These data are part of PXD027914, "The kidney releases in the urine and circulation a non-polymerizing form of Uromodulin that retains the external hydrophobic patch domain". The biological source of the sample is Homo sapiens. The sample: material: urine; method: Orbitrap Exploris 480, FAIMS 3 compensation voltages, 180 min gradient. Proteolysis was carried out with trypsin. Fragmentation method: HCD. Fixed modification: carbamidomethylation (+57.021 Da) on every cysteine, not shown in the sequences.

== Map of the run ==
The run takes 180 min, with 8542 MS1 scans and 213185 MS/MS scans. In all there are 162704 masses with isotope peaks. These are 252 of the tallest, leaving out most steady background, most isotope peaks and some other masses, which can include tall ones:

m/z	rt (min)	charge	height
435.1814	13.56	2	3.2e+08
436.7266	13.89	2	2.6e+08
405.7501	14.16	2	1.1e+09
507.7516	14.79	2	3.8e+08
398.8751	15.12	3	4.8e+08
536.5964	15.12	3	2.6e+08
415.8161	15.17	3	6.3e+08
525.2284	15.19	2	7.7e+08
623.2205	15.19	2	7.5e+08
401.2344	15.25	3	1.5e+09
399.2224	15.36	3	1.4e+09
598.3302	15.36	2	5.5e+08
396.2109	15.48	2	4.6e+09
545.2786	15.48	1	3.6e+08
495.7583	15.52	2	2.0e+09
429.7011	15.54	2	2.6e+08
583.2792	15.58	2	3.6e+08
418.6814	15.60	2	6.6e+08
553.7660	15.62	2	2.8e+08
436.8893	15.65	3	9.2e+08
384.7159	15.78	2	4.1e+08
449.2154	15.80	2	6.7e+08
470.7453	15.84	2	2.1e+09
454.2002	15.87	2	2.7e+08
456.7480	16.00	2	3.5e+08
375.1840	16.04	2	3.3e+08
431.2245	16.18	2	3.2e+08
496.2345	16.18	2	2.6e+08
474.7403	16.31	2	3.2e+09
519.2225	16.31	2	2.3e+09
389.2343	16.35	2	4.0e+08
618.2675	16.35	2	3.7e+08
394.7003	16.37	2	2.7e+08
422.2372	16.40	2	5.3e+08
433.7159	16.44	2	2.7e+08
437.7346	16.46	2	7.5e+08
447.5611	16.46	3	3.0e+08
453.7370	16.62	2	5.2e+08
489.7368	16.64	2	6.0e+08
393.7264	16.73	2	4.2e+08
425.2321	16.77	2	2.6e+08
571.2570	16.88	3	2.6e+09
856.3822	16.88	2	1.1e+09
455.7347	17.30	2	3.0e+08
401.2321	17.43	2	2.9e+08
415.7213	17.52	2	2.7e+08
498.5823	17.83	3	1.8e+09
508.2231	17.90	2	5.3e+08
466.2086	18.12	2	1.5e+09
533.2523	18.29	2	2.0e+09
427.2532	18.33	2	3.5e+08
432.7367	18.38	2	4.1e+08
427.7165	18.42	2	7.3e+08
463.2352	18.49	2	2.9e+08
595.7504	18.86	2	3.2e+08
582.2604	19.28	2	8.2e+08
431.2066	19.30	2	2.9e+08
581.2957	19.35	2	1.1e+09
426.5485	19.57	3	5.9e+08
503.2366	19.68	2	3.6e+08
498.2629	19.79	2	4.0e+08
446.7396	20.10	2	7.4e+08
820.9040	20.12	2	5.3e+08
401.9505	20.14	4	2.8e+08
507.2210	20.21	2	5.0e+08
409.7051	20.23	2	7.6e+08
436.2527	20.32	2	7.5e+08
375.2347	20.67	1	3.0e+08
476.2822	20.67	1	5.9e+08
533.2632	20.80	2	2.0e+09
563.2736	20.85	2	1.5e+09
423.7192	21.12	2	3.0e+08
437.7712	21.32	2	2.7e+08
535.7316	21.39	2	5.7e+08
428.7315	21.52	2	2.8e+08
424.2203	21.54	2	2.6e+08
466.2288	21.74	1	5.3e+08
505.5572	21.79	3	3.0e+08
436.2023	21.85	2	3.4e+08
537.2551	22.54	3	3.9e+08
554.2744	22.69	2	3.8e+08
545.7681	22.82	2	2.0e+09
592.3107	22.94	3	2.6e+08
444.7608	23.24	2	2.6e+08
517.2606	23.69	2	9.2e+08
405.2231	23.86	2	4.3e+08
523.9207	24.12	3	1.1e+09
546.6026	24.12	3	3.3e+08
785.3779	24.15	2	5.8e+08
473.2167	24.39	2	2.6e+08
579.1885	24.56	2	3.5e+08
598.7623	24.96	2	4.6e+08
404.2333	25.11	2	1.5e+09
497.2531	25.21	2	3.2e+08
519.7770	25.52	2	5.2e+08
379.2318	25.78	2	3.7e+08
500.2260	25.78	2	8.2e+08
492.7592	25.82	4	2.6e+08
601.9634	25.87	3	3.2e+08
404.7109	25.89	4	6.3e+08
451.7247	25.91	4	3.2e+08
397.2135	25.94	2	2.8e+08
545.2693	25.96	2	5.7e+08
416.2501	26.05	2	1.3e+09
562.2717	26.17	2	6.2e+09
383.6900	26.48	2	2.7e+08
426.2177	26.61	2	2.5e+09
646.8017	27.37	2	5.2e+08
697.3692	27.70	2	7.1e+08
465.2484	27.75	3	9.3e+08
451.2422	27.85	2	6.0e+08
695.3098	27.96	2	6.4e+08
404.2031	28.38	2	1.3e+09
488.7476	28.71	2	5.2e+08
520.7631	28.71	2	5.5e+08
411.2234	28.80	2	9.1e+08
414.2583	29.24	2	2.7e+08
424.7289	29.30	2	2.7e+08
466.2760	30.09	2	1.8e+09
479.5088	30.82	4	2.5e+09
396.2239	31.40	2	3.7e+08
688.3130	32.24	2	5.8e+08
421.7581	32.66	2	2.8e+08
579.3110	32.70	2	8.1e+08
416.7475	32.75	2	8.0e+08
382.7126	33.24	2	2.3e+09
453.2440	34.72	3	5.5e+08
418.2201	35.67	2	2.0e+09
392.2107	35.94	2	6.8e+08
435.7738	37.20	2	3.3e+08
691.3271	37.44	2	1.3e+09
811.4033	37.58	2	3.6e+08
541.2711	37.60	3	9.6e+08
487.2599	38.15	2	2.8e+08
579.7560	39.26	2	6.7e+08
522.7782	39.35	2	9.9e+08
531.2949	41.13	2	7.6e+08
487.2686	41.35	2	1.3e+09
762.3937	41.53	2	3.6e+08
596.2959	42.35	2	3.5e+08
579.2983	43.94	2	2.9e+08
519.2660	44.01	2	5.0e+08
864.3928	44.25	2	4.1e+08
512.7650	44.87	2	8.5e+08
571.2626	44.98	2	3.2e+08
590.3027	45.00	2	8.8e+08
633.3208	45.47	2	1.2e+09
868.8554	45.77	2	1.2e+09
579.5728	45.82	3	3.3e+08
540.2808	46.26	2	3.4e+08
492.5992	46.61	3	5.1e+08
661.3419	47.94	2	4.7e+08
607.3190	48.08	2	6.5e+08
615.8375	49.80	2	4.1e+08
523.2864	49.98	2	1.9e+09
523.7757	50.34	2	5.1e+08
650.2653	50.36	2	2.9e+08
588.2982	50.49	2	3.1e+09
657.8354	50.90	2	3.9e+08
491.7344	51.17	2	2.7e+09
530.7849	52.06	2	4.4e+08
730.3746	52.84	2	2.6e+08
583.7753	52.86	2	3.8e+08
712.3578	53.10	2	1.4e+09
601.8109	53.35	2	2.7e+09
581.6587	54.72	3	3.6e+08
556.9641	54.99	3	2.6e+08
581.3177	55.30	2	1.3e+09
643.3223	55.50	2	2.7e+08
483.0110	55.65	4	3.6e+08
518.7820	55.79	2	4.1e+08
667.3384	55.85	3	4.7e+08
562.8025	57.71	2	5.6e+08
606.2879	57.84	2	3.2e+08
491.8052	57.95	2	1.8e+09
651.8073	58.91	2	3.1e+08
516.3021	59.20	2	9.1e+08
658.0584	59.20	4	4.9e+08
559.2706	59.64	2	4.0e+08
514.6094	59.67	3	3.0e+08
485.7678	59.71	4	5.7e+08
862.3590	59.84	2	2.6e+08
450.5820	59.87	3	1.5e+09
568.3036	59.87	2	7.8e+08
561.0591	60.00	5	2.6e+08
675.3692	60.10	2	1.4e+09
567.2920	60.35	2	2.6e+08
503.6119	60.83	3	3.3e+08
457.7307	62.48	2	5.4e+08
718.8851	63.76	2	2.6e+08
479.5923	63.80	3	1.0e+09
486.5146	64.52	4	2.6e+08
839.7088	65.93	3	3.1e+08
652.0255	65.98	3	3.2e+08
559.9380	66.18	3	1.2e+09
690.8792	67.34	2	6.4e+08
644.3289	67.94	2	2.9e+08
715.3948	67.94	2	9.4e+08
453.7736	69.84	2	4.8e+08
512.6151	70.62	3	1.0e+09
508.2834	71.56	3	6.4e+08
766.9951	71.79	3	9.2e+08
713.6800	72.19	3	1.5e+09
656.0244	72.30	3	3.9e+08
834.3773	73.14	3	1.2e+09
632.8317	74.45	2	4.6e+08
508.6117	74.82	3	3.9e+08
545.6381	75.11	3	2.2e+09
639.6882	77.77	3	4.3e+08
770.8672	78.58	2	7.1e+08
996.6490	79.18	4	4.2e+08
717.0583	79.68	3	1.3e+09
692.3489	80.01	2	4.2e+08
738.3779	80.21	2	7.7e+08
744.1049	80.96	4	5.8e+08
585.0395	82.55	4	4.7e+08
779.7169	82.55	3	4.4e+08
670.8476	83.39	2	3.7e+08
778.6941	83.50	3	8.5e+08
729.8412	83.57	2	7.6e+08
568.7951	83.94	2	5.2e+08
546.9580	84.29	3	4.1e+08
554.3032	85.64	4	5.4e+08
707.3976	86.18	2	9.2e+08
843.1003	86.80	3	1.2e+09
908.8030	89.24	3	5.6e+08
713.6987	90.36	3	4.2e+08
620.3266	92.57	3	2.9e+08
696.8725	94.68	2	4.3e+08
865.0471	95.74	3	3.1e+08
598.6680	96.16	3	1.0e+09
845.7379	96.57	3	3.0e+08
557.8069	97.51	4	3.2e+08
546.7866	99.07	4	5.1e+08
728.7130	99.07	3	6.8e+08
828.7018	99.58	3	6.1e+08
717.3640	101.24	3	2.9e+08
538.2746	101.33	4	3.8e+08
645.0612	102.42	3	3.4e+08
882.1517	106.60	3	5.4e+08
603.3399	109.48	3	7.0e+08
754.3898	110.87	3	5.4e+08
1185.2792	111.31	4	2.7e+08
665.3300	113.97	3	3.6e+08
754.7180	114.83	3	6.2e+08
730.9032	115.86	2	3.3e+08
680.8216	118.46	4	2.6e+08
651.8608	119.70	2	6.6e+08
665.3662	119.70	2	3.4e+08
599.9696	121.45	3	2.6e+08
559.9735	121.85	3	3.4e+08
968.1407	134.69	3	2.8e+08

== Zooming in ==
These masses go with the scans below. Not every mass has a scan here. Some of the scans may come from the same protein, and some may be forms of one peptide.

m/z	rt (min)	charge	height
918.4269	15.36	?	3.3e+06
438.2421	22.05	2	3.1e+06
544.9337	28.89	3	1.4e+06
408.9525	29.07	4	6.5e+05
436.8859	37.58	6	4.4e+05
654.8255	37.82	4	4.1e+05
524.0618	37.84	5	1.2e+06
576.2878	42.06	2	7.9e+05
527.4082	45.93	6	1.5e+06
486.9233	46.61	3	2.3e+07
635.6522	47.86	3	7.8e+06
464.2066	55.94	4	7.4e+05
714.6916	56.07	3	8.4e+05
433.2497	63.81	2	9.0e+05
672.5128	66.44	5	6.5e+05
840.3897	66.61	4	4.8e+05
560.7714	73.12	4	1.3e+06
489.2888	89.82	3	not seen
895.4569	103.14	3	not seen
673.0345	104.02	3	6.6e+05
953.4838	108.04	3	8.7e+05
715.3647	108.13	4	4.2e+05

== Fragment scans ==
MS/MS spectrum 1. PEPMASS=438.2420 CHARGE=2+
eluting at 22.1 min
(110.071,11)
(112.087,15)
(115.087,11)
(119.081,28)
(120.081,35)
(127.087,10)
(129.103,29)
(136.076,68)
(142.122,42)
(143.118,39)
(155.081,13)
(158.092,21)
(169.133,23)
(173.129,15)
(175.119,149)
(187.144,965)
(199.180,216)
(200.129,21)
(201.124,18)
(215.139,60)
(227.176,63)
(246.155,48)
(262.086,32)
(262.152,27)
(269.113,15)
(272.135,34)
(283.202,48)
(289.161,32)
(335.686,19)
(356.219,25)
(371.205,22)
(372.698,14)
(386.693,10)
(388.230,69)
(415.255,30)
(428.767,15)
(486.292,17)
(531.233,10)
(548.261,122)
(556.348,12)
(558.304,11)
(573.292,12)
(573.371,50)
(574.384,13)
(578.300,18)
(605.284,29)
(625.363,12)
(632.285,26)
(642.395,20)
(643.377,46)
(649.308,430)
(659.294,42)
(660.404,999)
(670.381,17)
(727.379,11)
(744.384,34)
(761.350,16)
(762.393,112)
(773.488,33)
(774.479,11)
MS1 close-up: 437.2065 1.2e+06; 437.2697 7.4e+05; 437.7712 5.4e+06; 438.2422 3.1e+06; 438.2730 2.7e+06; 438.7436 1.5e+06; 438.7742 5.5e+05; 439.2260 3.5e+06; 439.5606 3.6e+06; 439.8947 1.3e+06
Matched peaks:
- y5, 649.31
- a2, 199.18
- y1, 175.12
- y4, 548.26
- y6, 762.39
- y3, 388.23
- b2, 227.18
- y2-NH3, 272.14
- y6-H2O, 744.38
- y2, 289.16
- y5-NH3, 632.29
- y3-NH3, 371.21
- y1-NH3, 158.09
- imm. R-NH3, 112.09
- y6-H2O++, 372.70
- y4-NH3, 531.23
Best hit: LLTCVNR - 0.99
Protein: Matrix remodeling-associated protein 8 (MXRA8, Q9BRK3)

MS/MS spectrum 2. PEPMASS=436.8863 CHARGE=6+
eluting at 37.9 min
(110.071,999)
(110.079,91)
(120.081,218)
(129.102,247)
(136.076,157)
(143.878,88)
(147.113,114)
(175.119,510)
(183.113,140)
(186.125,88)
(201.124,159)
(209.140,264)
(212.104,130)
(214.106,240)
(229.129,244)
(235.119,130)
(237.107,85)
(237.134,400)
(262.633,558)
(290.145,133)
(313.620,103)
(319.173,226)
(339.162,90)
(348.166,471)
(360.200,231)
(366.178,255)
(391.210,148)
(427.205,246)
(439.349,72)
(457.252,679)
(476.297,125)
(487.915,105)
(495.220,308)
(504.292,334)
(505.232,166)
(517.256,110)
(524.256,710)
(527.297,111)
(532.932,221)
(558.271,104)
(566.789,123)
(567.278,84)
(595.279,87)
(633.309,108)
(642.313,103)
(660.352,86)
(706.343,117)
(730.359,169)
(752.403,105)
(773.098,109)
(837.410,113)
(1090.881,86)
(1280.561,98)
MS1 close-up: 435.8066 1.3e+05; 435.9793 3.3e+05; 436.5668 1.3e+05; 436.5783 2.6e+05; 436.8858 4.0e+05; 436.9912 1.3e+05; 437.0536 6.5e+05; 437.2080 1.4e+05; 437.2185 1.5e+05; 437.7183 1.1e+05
Matched peaks:
- imm. H, 110.07
- y4, 524.26
- y4++, 262.63
- y1, 175.12
- b3-H2O, 348.17
- b2, 237.13
- b4, 495.22
- a2, 209.14
- b3, 366.18
- y3, 427.21
- y3++, 214.11
- y13+++, 532.93
- y12++, 730.36
- internal-GVPH, 391.21
- y2, 290.15
- internal-PH, 235.12
Best hit: HVEEAQQVVHWDRQPPGVPHDR - 0.90
Protein: Matrix remodeling-associated protein 8 (MXRA8, Q9BRK3)

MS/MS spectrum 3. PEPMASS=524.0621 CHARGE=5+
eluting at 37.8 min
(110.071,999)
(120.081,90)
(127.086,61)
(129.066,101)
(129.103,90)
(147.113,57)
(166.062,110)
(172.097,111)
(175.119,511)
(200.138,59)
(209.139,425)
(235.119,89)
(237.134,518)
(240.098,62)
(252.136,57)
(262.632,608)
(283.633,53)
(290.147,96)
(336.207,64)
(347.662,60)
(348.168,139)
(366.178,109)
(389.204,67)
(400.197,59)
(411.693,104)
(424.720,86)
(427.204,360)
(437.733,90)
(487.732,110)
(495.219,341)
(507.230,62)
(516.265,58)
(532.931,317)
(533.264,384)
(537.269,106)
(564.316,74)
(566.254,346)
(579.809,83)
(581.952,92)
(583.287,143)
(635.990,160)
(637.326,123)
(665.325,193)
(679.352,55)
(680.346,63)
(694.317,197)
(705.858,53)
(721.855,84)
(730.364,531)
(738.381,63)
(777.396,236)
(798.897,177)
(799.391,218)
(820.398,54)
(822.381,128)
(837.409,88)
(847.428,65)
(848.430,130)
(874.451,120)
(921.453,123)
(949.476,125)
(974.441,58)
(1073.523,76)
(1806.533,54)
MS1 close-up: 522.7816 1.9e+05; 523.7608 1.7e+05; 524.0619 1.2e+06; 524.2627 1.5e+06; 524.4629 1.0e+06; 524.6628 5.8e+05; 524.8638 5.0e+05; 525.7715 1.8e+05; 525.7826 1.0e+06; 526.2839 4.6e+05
Same neutral mass as scan 2, at another charge and at about the same time. Recurring here: that scan's b3, b4, y1, y2, y3, y4++, y12++ and y13+++.
Matched peaks:
- imm. H, 110.07
- y4++, 262.63
- y12++, 730.36
- b2, 237.13
- y1, 175.12
- a2, 209.14
- y13+++ 13C, 533.26
- y3, 427.20
- b5, 566.25
- b4, 495.22
- y13+++, 532.93
- y7, 777.40
- b13-NH3++, 799.39
- b6, 694.32
- b17+++, 665.33
- y13++, 798.90
- b3-H2O, 348.17
- y14++, 848.43
- b7, 822.38
- b8, 921.45
- y11++, 637.33
- y8, 874.45
- b3, 366.18
- b7++, 411.69
- y2, 290.15
- y8++, 437.73
- internal-PH, 235.12
- y12-NH3++, 721.86
- y10++, 579.81
- y7++, 389.20
- y6, 680.35
- y4-NH3, 507.23
- b6++, 347.66
- internal-DRQ, 400.20
- internal-PPG, 252.14
- b5++, 283.63
Best hit: HVEEAQQVVHWDRQPPGVPHDR - 0.99
Protein: Matrix remodeling-associated protein 8 (MXRA8, Q9BRK3)

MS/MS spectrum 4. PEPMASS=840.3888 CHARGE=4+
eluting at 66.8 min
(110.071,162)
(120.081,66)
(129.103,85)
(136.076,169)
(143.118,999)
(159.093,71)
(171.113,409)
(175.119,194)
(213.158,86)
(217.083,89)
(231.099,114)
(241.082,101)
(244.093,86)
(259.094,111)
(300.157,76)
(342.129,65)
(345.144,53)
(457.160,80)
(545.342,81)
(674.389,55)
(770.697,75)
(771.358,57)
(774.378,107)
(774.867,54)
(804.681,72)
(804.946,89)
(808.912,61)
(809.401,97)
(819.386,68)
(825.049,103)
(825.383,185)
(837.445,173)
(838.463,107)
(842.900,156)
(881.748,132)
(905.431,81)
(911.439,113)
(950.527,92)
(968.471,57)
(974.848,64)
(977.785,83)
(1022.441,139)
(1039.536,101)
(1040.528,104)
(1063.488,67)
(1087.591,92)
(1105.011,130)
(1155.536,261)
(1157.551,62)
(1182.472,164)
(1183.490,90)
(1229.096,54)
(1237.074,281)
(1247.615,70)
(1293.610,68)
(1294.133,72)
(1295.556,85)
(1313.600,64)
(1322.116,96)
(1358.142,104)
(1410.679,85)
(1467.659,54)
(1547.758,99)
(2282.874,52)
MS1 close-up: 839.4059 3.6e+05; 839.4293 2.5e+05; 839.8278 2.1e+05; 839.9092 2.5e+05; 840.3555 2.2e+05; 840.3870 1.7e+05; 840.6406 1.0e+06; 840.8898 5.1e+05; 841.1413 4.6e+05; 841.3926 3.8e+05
Matched peaks:
- a2, 143.12
- b2, 171.11
- y19++, 1237.07
- y18++, 1155.54
- y1, 175.12
- y19+++ 13C, 825.38
- y7, 837.45
- imm. Y, 136.08
- imm. H, 110.07
- y13++, 842.90
- y21+++, 881.75
- y17++, 1105.01
- internal-ET, 231.10
- y14++, 911.44
- internal-EE, 259.09
- y12++, 774.38
- y19+++, 825.05
- internal-EE-H2O, 241.08
- y12, 1547.76
- y21++, 1322.12
- y8, 950.53
- y9, 1087.59
- internal-TD, 217.08
- internal-DAG, 244.09
- y11, 1410.68
- y22+++, 905.43
- y5, 545.34
- b3, 300.16
- y18+++, 770.70
- y10, 1247.62
- y20++, 1293.61
- y26+++, 1063.49
- y21-NH3++, 1313.60
- y6, 674.39
Best hit: AVEETDAGLYTCNLHHHYCHLYESLAVR - 0.99
Protein: Matrix remodeling-associated protein 8 (MXRA8, Q9BRK3)

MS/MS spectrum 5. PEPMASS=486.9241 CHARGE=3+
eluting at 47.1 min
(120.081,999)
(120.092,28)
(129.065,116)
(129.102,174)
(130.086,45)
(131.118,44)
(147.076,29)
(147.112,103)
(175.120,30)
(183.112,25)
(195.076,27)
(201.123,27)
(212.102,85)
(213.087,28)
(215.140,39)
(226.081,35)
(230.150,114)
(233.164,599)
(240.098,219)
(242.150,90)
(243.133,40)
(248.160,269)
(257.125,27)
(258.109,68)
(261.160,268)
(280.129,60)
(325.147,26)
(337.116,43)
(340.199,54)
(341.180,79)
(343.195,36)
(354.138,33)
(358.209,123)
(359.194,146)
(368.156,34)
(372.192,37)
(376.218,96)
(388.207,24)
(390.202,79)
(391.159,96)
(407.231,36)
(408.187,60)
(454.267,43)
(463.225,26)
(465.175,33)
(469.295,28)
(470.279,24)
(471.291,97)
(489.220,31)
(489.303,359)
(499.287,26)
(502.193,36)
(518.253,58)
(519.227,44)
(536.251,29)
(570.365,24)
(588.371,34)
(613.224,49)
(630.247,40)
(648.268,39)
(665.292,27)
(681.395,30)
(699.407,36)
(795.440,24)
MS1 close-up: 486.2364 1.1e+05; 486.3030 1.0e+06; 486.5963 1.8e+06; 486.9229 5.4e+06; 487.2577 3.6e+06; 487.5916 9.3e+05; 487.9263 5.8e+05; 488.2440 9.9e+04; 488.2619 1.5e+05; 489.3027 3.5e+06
Matched peaks:
- imm. F, 120.08
- a2, 233.16
- y2, 248.16
- b2, 261.16
- internal-EQ-H2O, 240.10
- y1-H2O, 129.10
- y3, 359.19
- y2-H2O, 230.15
- y1, 147.11
- b3, 390.20
- y3-H2O, 341.18
- internal-EQ, 258.11
- b4, 518.25
- y1-NH3, 130.09
- y4-H2O, 454.27
- internal-LE, 243.13
- internal-LE-CO, 215.14
- b3-H2O, 372.19
- y7++, 407.23
- y6, 699.41
- y6-H2O, 681.40
- internal-E(-h2o)T, 213.09
- internal-QQ, 257.13
- internal-E(-h2o)T-H2O, 195.08
- y7-H2O, 795.44
Best hit: FLEQQNQVLE(-h2o)TK - 0.85 / FLEQQNQVLET(-h2o)K - 0.05
Localization is not certain.
Protein: Keratin, type II cytoskeletal 73 (KRT73, Q86Y46) (or a close relative), a common contaminant

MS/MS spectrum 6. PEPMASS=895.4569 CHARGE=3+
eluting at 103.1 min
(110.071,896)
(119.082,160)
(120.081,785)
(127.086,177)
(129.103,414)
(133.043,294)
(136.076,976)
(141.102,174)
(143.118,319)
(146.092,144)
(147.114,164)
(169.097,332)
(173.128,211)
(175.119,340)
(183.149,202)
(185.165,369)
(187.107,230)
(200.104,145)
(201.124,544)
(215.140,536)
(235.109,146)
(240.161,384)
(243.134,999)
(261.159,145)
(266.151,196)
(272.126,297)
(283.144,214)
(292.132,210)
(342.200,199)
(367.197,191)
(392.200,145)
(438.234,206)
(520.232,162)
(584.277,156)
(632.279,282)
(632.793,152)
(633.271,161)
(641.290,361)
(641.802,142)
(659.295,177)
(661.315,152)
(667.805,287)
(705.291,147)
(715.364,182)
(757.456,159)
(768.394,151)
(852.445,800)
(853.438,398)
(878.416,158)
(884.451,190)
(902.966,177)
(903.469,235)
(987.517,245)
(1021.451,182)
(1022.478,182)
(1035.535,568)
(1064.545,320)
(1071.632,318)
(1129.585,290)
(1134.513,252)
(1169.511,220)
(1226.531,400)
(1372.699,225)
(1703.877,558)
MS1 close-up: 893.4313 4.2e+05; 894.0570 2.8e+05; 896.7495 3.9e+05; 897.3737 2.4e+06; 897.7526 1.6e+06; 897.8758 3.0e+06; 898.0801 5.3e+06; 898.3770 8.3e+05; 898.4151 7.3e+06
Matched peaks:
- b2, 243.13
- imm. Y, 136.08
- y15++, 852.45
- y19++, 1035.54
- y15, 1703.88
- a2, 215.14
- y1, 175.12
- y10, 1071.63
- y16++ 13C, 903.47
- internal-PATPA, 438.23
- b3, 342.20
- internal-PPA, 266.15
- internal-PPAT, 367.20
- y16++, 902.97
- internal-PAYWD, 633.27
- y7, 757.46
- y13++, 768.39
Best hit: LEVTDGPPATPAYWDGEKEVLAVAR - 0.90
Protein: Matrix remodeling-associated protein 8 (MXRA8, Q9BRK3)

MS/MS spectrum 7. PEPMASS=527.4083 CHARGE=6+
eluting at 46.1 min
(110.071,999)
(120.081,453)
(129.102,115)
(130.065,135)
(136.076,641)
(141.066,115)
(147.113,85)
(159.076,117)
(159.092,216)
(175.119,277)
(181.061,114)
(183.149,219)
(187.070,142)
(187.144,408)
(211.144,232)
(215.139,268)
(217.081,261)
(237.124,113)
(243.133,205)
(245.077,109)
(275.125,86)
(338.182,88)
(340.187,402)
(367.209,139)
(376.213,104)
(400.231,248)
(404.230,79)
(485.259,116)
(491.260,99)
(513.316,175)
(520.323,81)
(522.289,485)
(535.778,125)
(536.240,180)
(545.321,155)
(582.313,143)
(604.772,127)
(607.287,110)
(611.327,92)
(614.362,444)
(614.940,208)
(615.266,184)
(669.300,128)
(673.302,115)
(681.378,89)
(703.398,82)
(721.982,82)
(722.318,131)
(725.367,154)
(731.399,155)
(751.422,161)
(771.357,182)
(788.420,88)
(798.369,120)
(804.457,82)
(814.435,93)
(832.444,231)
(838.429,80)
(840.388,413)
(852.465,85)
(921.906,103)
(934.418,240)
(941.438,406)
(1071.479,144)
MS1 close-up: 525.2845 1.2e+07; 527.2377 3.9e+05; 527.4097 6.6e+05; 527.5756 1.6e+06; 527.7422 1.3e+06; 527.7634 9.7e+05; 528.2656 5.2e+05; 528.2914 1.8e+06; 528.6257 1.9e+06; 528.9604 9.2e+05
Matched peaks:
- imm. H, 110.07
- imm. Y, 136.08
- b3, 340.19
- y1, 175.12
- a2, 215.14
- y7, 934.42
- y14+++, 614.94
- b2, 243.13
- y6, 771.36
- y8++, 536.24
- y8, 1071.48
- b5, 582.31
- y17+++ 13C, 722.32
- y15+++, 669.30
- y9++, 604.77
- y12++, 798.37
- y10++, 673.30
- y14++, 921.91
- y5, 611.33
- b6, 681.38
- y17+++, 721.98
Best hit: IEPLEVADEGTYSCHLHHHYCGLHER - 0.99
Protein: Matrix remodeling-associated protein 8 (MXRA8, Q9BRK3)

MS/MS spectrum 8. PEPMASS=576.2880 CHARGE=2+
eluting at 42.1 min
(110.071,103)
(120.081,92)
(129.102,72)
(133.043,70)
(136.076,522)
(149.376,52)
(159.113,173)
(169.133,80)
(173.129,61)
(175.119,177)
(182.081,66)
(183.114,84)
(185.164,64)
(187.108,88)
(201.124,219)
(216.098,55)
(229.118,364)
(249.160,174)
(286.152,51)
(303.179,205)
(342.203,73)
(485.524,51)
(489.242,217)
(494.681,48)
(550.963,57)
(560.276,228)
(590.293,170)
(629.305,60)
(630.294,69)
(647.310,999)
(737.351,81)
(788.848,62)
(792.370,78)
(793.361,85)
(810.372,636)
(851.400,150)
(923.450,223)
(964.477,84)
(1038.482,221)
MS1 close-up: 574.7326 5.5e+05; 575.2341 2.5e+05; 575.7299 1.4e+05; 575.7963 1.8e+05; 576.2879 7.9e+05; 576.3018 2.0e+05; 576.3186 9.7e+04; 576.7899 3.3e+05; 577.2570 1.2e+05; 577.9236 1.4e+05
Matched peaks:
- y6, 647.31
- y7, 810.37
- imm. Y, 136.08
- b2, 229.12
- y5, 560.28
- y8, 923.45
- y9, 1038.48
- a2, 201.12
- y4, 489.24
- y2, 303.18
- y1, 175.12
- y7-H2O, 792.37
- b3, 342.20
- y6-H2O, 629.31
- internal-SAG, 216.10
- y2-NH3, 286.15
Best hit: LDLYSAGEQR - 0.99
Protein: Matrix remodeling-associated protein 8 (MXRA8, Q9BRK3)

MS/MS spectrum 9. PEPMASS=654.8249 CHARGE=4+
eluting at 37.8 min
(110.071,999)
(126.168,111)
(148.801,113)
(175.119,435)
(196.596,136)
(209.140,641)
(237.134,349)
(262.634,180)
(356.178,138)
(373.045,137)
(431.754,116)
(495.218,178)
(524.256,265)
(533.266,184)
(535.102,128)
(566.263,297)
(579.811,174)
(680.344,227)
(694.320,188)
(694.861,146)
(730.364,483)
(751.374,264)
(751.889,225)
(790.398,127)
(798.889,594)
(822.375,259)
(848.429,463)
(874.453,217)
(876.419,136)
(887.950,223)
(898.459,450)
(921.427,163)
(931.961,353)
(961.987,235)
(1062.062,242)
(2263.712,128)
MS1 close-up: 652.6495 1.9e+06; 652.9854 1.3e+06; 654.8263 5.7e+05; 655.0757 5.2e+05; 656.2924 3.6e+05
The same neutral mass as scan 3, at another charge and at about the same time. The peaks in common include that scan's y1, y4++, y6, y8, y10++, y12++, y13++ and y14++.
Matched peaks:
- imm. H, 110.07
- a2, 209.14
- y13++, 798.89
- y12++, 730.36
- y14++, 848.43
- y1, 175.12
- b2, 237.13
- b5, 566.26
- y4, 524.26
- b7, 822.38
- y16++, 961.99
- y6, 680.34
- y8, 874.45
- b6, 694.32
- y4++, 262.63
- b4, 495.22
- y10++, 579.81
- b8, 921.43
Best hit: HVEEAQQVVHWDRQPPGVPHDR - 0.99
Protein: Matrix remodeling-associated protein 8 (MXRA8, Q9BRK3)

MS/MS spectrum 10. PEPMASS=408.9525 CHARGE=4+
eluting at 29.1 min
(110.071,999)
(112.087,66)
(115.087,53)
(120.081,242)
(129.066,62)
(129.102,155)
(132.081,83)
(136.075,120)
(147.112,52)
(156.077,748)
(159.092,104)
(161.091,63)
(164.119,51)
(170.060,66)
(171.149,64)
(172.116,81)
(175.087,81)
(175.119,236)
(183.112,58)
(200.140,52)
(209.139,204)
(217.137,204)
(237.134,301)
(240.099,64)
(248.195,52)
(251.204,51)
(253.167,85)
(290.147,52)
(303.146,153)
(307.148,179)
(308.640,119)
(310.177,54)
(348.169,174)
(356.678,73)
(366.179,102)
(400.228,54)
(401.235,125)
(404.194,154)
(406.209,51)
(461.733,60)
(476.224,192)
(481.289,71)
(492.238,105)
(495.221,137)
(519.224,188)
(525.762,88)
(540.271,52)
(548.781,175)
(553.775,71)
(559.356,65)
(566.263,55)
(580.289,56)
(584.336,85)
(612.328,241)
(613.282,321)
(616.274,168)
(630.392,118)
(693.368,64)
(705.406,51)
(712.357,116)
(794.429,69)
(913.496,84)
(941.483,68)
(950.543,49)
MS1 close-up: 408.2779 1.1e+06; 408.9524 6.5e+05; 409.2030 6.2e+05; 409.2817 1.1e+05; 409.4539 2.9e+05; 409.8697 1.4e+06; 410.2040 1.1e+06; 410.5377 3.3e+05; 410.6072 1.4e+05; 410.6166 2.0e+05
Compared with scan 9, this peptide measures about 983.49 Da lighter. The peaks in common include that scan's b2, b4, b5 and y1. Moved by the same mass, divided by the ion's charge: that scan's y13++ to 307.15 (y4++ here), y14++ to 356.68 (y5++ here).
Matched peaks:
- imm. H, 110.07
- y4, 613.28
- b2, 237.13
- y1, 175.12
- a2, 209.14
- y3, 476.22
- y4++, 307.15
- b3-H2O, 348.17
- b4, 495.22
- y5, 712.36
- imm. W, 159.09
- b3, 366.18
- y8-NH3++, 525.76
- y5++, 356.68
- imm. R-NH3, 112.09
- y7-NH3++, 461.73
- b5, 566.26
- y2, 290.15
- y6++, 406.21
Best hit: HVEEAQQVVHWDR - 0.99
Protein: Matrix remodeling-associated protein 8 (MXRA8, Q9BRK3)

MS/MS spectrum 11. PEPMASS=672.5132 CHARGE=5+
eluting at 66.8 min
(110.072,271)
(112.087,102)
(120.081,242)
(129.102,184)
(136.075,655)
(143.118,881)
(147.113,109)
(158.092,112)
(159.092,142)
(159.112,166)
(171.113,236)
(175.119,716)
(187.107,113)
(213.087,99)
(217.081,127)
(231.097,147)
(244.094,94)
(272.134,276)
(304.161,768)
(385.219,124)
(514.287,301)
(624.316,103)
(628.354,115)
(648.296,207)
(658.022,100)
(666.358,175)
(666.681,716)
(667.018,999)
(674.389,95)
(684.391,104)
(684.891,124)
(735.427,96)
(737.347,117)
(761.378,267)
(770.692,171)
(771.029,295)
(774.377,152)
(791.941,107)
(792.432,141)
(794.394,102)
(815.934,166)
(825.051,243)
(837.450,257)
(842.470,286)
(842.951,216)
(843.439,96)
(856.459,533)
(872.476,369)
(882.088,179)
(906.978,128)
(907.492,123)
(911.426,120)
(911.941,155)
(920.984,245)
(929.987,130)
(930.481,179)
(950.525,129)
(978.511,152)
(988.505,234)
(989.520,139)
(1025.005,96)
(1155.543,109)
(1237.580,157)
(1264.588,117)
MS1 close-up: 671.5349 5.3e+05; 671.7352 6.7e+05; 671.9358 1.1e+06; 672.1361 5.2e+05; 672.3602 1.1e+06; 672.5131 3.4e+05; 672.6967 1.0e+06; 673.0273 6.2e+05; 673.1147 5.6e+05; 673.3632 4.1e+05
Same neutral mass as scan 4, at another charge and at about the same time. Recurring here: scan 4's y6, y7, y8, y12++, y14++, y18++, y18+++ and y19+++.
Matched peaks:
- a2, 143.12
- y1, 175.12
- imm. Y, 136.08
- y18+++ 13C, 771.03
- imm. H, 110.07
- y7, 837.45
- y19+++, 825.05
- b2, 171.11
- y18+++, 770.69
- y12++, 774.38
- y8, 950.53
- y14++, 911.43
- y1-NH3, 158.09
- y18++, 1155.54
- y10++, 624.32
- imm. R-NH3, 112.09
- y16++, 1025.01
- y6, 674.39
- internal-DAG, 244.09
Best hit: AVEETDAGLYTCNLHHHYCHLYESLAVR - 0.90
Protein: Matrix remodeling-associated protein 8 (MXRA8, Q9BRK3)

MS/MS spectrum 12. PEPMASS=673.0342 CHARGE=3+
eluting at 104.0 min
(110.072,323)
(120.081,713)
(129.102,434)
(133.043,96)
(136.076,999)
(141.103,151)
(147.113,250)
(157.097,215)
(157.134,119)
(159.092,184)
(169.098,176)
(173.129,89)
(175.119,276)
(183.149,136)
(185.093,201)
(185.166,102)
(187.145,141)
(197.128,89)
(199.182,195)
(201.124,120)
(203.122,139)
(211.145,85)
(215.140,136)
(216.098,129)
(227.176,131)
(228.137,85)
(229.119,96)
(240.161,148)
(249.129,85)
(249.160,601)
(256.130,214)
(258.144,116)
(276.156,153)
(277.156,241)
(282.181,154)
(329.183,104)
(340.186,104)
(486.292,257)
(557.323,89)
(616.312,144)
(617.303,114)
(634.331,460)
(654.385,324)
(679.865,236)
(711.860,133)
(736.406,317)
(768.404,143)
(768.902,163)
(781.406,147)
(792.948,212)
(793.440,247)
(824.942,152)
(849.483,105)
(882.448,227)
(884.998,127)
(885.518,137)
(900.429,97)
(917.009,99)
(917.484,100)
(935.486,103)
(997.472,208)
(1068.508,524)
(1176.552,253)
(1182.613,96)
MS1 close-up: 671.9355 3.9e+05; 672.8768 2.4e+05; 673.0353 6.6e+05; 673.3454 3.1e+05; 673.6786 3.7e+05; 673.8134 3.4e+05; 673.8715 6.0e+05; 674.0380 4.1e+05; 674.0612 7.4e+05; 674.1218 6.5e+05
Matched peaks:
- imm. Y, 136.08
- y12-CH4SO++, 736.41
- y1, 175.12
- b8-NH3, 793.44
- y11-CH4SO++, 679.87
- a2, 157.10
- b3, 256.13
- y13-CH4SO++, 792.95
- b2, 185.09
- y12++ 13C, 768.90
- internal-PAL, 282.18
- y13++, 824.94
- y12++, 768.40
- y11++, 711.86
- internal-LSQ, 329.18
- y15++, 917.01
- a3, 228.14
Best hit: SPALLLSQLLPYM(ox)ENRR - 0.90
Protein: Dehydrogenase/reductase SDR family member 2, mitochondrial (DHRS2, Q13268)

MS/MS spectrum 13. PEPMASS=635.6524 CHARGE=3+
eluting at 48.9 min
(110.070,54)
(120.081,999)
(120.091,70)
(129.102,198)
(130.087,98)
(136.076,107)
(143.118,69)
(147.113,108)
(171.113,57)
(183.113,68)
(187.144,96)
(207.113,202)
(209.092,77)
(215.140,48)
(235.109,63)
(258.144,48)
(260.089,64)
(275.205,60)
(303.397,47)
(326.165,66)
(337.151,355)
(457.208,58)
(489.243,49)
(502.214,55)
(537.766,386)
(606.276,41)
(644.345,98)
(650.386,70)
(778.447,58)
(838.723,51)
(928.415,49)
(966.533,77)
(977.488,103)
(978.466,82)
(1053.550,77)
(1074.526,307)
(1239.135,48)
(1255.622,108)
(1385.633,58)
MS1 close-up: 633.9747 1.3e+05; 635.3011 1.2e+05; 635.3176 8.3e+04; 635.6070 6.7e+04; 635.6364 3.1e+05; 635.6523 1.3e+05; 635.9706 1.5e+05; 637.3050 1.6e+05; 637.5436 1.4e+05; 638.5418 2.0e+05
Matched peaks: no ion series assigned
Best hit: not identified

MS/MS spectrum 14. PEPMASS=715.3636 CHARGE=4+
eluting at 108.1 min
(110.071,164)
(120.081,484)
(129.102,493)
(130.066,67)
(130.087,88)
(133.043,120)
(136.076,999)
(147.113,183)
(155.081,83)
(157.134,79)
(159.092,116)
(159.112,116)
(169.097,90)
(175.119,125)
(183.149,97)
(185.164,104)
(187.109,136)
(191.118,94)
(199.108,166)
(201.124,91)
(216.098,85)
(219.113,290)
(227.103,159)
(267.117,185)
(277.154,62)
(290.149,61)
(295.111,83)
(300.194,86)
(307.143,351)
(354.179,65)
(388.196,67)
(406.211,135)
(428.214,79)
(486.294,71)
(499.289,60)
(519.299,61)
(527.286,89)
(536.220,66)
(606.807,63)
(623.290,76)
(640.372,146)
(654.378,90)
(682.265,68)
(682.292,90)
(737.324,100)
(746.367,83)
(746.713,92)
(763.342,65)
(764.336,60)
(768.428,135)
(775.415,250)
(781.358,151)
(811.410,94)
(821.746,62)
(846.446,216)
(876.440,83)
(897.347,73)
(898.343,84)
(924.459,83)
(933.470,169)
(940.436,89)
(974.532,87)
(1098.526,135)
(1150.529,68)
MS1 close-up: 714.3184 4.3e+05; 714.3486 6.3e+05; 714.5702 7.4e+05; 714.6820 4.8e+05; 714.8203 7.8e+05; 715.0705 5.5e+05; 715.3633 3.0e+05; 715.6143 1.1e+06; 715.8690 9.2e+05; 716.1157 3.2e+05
Matched peaks:
- imm. Y, 136.08
- y1-H2O, 129.10
- y2, 307.14
- a2, 267.12
- y1, 147.11
- y16++, 933.47
- b7, 781.36
- internal-PSKDVL, 640.37
- y3, 406.21
- y9, 1098.53
- imm. C(cam), 133.04
- y6, 811.41
- b6, 682.29
- y7, 940.44
- internal-PSKDV, 527.29
- y1-NH3, 130.09
- b8-H2O, 876.44
- y16-H2O++, 924.46
- b2, 295.11
- internal-PSKD, 428.21
- b5-H2O, 536.22
- b7-H2O, 763.34
- y4, 519.30
- b7-NH3, 764.34
Best hit: YMATSQVLVPSKDVLQGTEEYLVCK - 0.90

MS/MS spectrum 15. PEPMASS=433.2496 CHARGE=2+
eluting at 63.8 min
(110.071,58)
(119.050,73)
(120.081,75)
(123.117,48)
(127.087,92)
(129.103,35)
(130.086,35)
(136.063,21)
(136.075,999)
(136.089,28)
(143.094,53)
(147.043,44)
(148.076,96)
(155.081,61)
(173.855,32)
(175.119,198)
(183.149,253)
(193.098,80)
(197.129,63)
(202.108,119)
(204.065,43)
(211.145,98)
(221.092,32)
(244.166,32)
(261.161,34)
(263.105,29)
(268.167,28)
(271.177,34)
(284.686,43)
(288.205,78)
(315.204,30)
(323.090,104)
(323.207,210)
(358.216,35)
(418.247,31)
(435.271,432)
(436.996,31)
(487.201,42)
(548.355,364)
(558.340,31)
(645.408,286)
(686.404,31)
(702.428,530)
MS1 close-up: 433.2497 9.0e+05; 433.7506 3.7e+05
Matched peaks:
- imm. Y, 136.08
- y6, 702.43
- y3, 435.27
- y4, 548.36
- y5, 645.41
- internal-PL-CO, 183.15
- y5++, 323.21
- y1, 175.12
- internal-PL, 211.15
- internal-GP-CO, 127.09
- a2, 193.10
- y2, 288.21
- imm. F, 120.08
- internal-GP, 155.08
- internal-LF, 261.16
- y2-NH3, 271.18
- b2, 221.09
- y3-NH3, 418.25
- internal-GPL, 268.17
Best hit: YGPLFLR - 0.99
Protein: Matrix remodeling-associated protein 8 (MXRA8, Q9BRK3)

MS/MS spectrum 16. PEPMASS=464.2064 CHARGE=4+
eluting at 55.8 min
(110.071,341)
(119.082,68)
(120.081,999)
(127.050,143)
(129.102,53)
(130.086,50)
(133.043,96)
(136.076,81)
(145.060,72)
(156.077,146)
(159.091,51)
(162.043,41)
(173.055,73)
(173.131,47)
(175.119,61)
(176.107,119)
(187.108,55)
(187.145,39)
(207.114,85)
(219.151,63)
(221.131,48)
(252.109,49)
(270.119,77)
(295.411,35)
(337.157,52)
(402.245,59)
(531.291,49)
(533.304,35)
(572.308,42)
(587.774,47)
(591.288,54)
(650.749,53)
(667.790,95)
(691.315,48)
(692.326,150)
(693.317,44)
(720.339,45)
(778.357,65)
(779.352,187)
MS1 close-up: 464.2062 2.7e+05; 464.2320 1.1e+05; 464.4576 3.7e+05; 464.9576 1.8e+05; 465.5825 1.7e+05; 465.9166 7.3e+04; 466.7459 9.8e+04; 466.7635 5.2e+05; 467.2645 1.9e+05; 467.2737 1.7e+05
Matched peaks:
- imm. F, 120.08
- imm. H, 110.07
- y1, 156.08
- y2-NH3++, 127.05
- imm. C(cam), 133.04
- b12++, 667.79
- y2, 270.12
- b2, 173.06
- a2, 145.06
- internal-SV, 187.11
- y5, 591.29
- y2-H2O, 252.11
- y10++, 587.77
- y6, 720.34
Best hit: GDVFTCSVMHEALHNH - 0.90

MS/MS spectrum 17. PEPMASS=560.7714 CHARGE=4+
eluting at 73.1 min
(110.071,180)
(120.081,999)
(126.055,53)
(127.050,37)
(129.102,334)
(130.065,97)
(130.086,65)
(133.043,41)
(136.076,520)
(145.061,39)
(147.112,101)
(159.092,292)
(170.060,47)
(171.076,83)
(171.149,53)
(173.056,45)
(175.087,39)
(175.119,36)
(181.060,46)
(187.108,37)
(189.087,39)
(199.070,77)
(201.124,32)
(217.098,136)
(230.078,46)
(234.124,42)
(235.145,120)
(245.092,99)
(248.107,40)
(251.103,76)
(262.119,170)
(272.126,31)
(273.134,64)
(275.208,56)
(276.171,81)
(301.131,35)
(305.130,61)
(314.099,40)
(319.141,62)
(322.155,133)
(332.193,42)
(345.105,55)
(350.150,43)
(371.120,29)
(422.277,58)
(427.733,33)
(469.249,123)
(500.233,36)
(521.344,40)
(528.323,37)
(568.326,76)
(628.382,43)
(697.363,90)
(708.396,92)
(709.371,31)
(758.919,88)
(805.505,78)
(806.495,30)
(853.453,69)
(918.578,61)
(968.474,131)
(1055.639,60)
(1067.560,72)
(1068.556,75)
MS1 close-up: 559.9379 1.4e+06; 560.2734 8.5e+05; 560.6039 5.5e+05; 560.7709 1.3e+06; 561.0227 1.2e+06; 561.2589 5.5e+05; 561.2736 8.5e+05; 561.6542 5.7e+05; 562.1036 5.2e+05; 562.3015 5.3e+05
Matched peaks:
- imm. F, 120.08
- imm. Y, 136.08
- y1-H2O, 129.10
- imm. H, 110.07
- y1, 147.11
- y12++, 708.40
- y13++, 758.92
- internal-FK, 276.17
- b2-H2O, 199.07
- y1-NH3, 130.09
- y8, 918.58
- y9, 1055.64
- y3, 422.28
- y2, 275.21
- internal-DGGN(deam), 345.11
- internal-DGG, 230.08
- internal-DG, 173.06
- y11++, 628.38
- imm. C(cam), 133.04
- y4, 521.34
- b3-H2O, 314.10
- a2, 189.09
- internal-DG-CO, 145.06
- y9++, 528.32
- internal-SI, 201.12
- b4-H2O, 371.12
Best hit: ESDGGN(deam)YTCSIHLGNLVFKK - 0.90
Protein: Junctional adhesion molecule-like (JAML, Q86YT9)

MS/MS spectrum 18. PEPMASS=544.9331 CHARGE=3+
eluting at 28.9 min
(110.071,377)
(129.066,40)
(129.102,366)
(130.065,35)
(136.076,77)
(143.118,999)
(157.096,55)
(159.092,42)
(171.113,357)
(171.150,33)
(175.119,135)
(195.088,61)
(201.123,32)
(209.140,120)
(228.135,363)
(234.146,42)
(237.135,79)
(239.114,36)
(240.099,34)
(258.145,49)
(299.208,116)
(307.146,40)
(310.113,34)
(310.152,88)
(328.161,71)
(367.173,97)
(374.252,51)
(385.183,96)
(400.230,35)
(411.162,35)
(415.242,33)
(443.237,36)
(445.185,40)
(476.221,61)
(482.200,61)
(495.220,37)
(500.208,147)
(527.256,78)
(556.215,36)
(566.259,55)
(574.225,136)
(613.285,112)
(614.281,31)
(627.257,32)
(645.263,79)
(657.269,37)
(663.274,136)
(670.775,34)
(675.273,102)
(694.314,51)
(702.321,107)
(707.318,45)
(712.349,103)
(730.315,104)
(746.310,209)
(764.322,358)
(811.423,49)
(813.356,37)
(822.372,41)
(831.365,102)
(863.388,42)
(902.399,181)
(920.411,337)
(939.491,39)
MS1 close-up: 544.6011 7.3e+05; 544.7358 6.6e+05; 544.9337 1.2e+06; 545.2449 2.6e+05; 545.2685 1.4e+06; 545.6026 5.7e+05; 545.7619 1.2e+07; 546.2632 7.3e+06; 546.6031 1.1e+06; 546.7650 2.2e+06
The same neutral mass as scan 10, in a different charge state and at about the same time. The peaks in common include scan 10's b2, b4, b5, y1, y3, y4, y4++ and y5.
Matched peaks:
- imm. H, 110.07
- y1, 175.12
- a2, 209.14
- y4, 613.29
- y5, 712.35
- b2, 237.14
- y3, 476.22
- b5, 566.26
- b6, 694.31
- y6, 811.42
- imm. W, 159.09
- b7, 822.37
- y4++, 307.15
- y7, 939.49
- b4, 495.22
Best hit: HVEEAQQVVHWDR - 0.99
Protein: Matrix remodeling-associated protein 8 (MXRA8, Q9BRK3)

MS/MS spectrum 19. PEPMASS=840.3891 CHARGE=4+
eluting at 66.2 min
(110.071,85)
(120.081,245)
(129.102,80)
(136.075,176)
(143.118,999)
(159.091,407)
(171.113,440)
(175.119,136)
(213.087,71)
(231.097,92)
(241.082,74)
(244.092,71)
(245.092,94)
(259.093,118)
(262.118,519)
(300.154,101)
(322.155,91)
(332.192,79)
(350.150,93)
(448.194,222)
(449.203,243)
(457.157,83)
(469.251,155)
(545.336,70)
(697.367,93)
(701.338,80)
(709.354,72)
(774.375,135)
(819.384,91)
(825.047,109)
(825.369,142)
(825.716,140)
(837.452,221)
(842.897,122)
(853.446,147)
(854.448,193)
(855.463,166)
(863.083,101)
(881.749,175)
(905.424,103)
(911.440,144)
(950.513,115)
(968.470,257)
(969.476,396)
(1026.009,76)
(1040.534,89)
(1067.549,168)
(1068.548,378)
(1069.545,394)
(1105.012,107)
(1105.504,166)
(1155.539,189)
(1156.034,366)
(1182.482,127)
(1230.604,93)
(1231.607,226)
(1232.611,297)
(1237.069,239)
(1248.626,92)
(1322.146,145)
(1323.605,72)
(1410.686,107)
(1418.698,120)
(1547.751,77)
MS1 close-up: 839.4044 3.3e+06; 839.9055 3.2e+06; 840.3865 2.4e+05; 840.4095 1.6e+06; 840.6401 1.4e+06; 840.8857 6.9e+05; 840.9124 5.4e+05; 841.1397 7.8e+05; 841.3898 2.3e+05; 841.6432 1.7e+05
Same precursor as scan 4. Shared peaks include that scan's y13++, y14++, y17++, y18++, y19++, y19+++, y21+++ and y22+++.
Matched peaks:
- a2, 143.12
- b2, 171.11
- y18++ 13C, 1156.03
- y19++, 1237.07
- y7, 837.45
- y18++, 1155.54
- imm. Y, 136.08
- y21+++, 881.75
- y17++ 13C, 1105.50
- y21++, 1322.15
- y14++, 911.44
- y1, 175.12
- y12++, 774.38
- y13++, 842.90
- y8, 950.51
- y19+++, 825.05
- y17++, 1105.01
- y11, 1410.69
- y22+++, 905.42
- b3, 300.15
- y10-NH3, 1230.60
- imm. H, 110.07
- y12, 1547.75
- internal-DAG, 244.09
- y5, 545.34
Best hit: AVEETDAGLYTCNLHHHYCHLYESLAVR - 0.99
Protein: Matrix remodeling-associated protein 8 (MXRA8, Q9BRK3)
Probable second peptide in the scan: FNWYVDGVEVHNAK, 2+, precursor 839.40. Ions: b2 262.12, y3 332.19, b3 448.19, y4 469.25, y6 697.37, y10 1067.55

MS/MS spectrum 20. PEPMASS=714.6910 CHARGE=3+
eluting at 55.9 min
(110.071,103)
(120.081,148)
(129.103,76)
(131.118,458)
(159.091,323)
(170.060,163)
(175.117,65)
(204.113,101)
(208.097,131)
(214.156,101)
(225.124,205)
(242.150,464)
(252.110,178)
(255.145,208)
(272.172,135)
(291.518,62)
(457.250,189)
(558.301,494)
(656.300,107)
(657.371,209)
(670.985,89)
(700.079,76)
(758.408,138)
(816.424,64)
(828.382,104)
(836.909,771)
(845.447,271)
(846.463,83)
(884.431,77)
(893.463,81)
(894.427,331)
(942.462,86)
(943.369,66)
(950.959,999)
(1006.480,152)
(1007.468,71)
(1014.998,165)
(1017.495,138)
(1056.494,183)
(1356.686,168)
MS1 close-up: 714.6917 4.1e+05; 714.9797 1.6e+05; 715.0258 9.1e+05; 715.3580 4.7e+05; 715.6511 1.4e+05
Matched peaks:
- y17++, 950.96
- y15++, 836.91
- y5, 558.30
- b2, 242.15
- y16++, 894.43
- y8, 845.45
- y6, 657.37
- y2-NH3, 255.15
- b2-NH3, 225.12
- y4, 457.25
- y13, 1356.69
- y18++, 1015.00
- y18-NH3++, 1006.48
- y7, 758.41
- y10, 1017.50
- y2, 272.17
- y15-NH3++, 828.38
- a2, 214.16
- y9-H2O, 942.46
- y1, 175.12
Best hit: LQLDCRPLEGN(deam)STVTGQPR - 0.95
Protein: Inhibin beta E chain (INHBE, P58166)

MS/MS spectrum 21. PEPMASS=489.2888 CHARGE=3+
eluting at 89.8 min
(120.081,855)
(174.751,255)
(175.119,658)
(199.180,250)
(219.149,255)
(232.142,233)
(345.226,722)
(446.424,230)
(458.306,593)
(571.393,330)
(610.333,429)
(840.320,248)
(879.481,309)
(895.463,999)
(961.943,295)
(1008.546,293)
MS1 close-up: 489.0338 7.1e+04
Matched peaks:
- b8, 895.46
- y3, 345.23
- y1, 175.12
- y4, 458.31
- b5, 610.33
- y5, 571.39
- b9, 1008.55
- y2, 232.14
Best hit: LQRPDLGDLLLGR - 0.99

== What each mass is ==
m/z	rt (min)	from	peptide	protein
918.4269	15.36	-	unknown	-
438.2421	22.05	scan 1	LLTCVNR	MXRA8
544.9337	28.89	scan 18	HVEEAQQVVHWDR	MXRA8
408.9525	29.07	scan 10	HVEEAQQVVHWDR	MXRA8
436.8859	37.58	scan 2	HVEEAQQVVHWDRQPPGVPHDR	MXRA8
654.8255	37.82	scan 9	HVEEAQQVVHWDRQPPGVPHDR	MXRA8
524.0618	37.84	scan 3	HVEEAQQVVHWDRQPPGVPHDR	MXRA8
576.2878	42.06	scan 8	LDLYSAGEQR	MXRA8
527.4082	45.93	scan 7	IEPLEVADEGTYSCHLHHHYCGLHER	MXRA8
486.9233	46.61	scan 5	FLEQQNQVLE(-h2o)TK (site uncertain)	KRT73 (or a close relative), a contaminant
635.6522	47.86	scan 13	unknown	-
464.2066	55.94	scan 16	GDVFTCSVMHEALHNH	-
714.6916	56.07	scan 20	LQLDCRPLEGN(deam)STVTGQPR	INHBE
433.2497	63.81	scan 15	YGPLFLR	MXRA8
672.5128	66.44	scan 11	AVEETDAGLYTCNLHHHYCHLYESLAVR	MXRA8
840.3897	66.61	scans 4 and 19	AVEETDAGLYTCNLHHHYCHLYESLAVR	MXRA8
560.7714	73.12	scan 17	ESDGGN(deam)YTCSIHLGNLVFKK	JAML
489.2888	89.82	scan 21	LQRPDLGDLLLGR	-
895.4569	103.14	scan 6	LEVTDGPPATPAYWDGEKEVLAVAR	MXRA8
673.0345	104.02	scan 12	SPALLLSQLLPYM(ox)ENRR	DHRS2
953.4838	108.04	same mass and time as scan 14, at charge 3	YMATSQVLVPSKDVLQGTEEYLVCK	-
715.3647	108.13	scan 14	YMATSQVLVPSKDVLQGTEEYLVCK	-

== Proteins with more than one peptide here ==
- Scans 1, 2, 3, 4, 6, 7, 8, 9, 10, 11, 15, 18 and 19: 8 peptides of Matrix remodeling-associated protein 8 (MXRA8, Q9BRK3). These scans cover residues 89-98, 126-178, 183-189, 197-218, 234-240 and 259-284 of its 442 residues.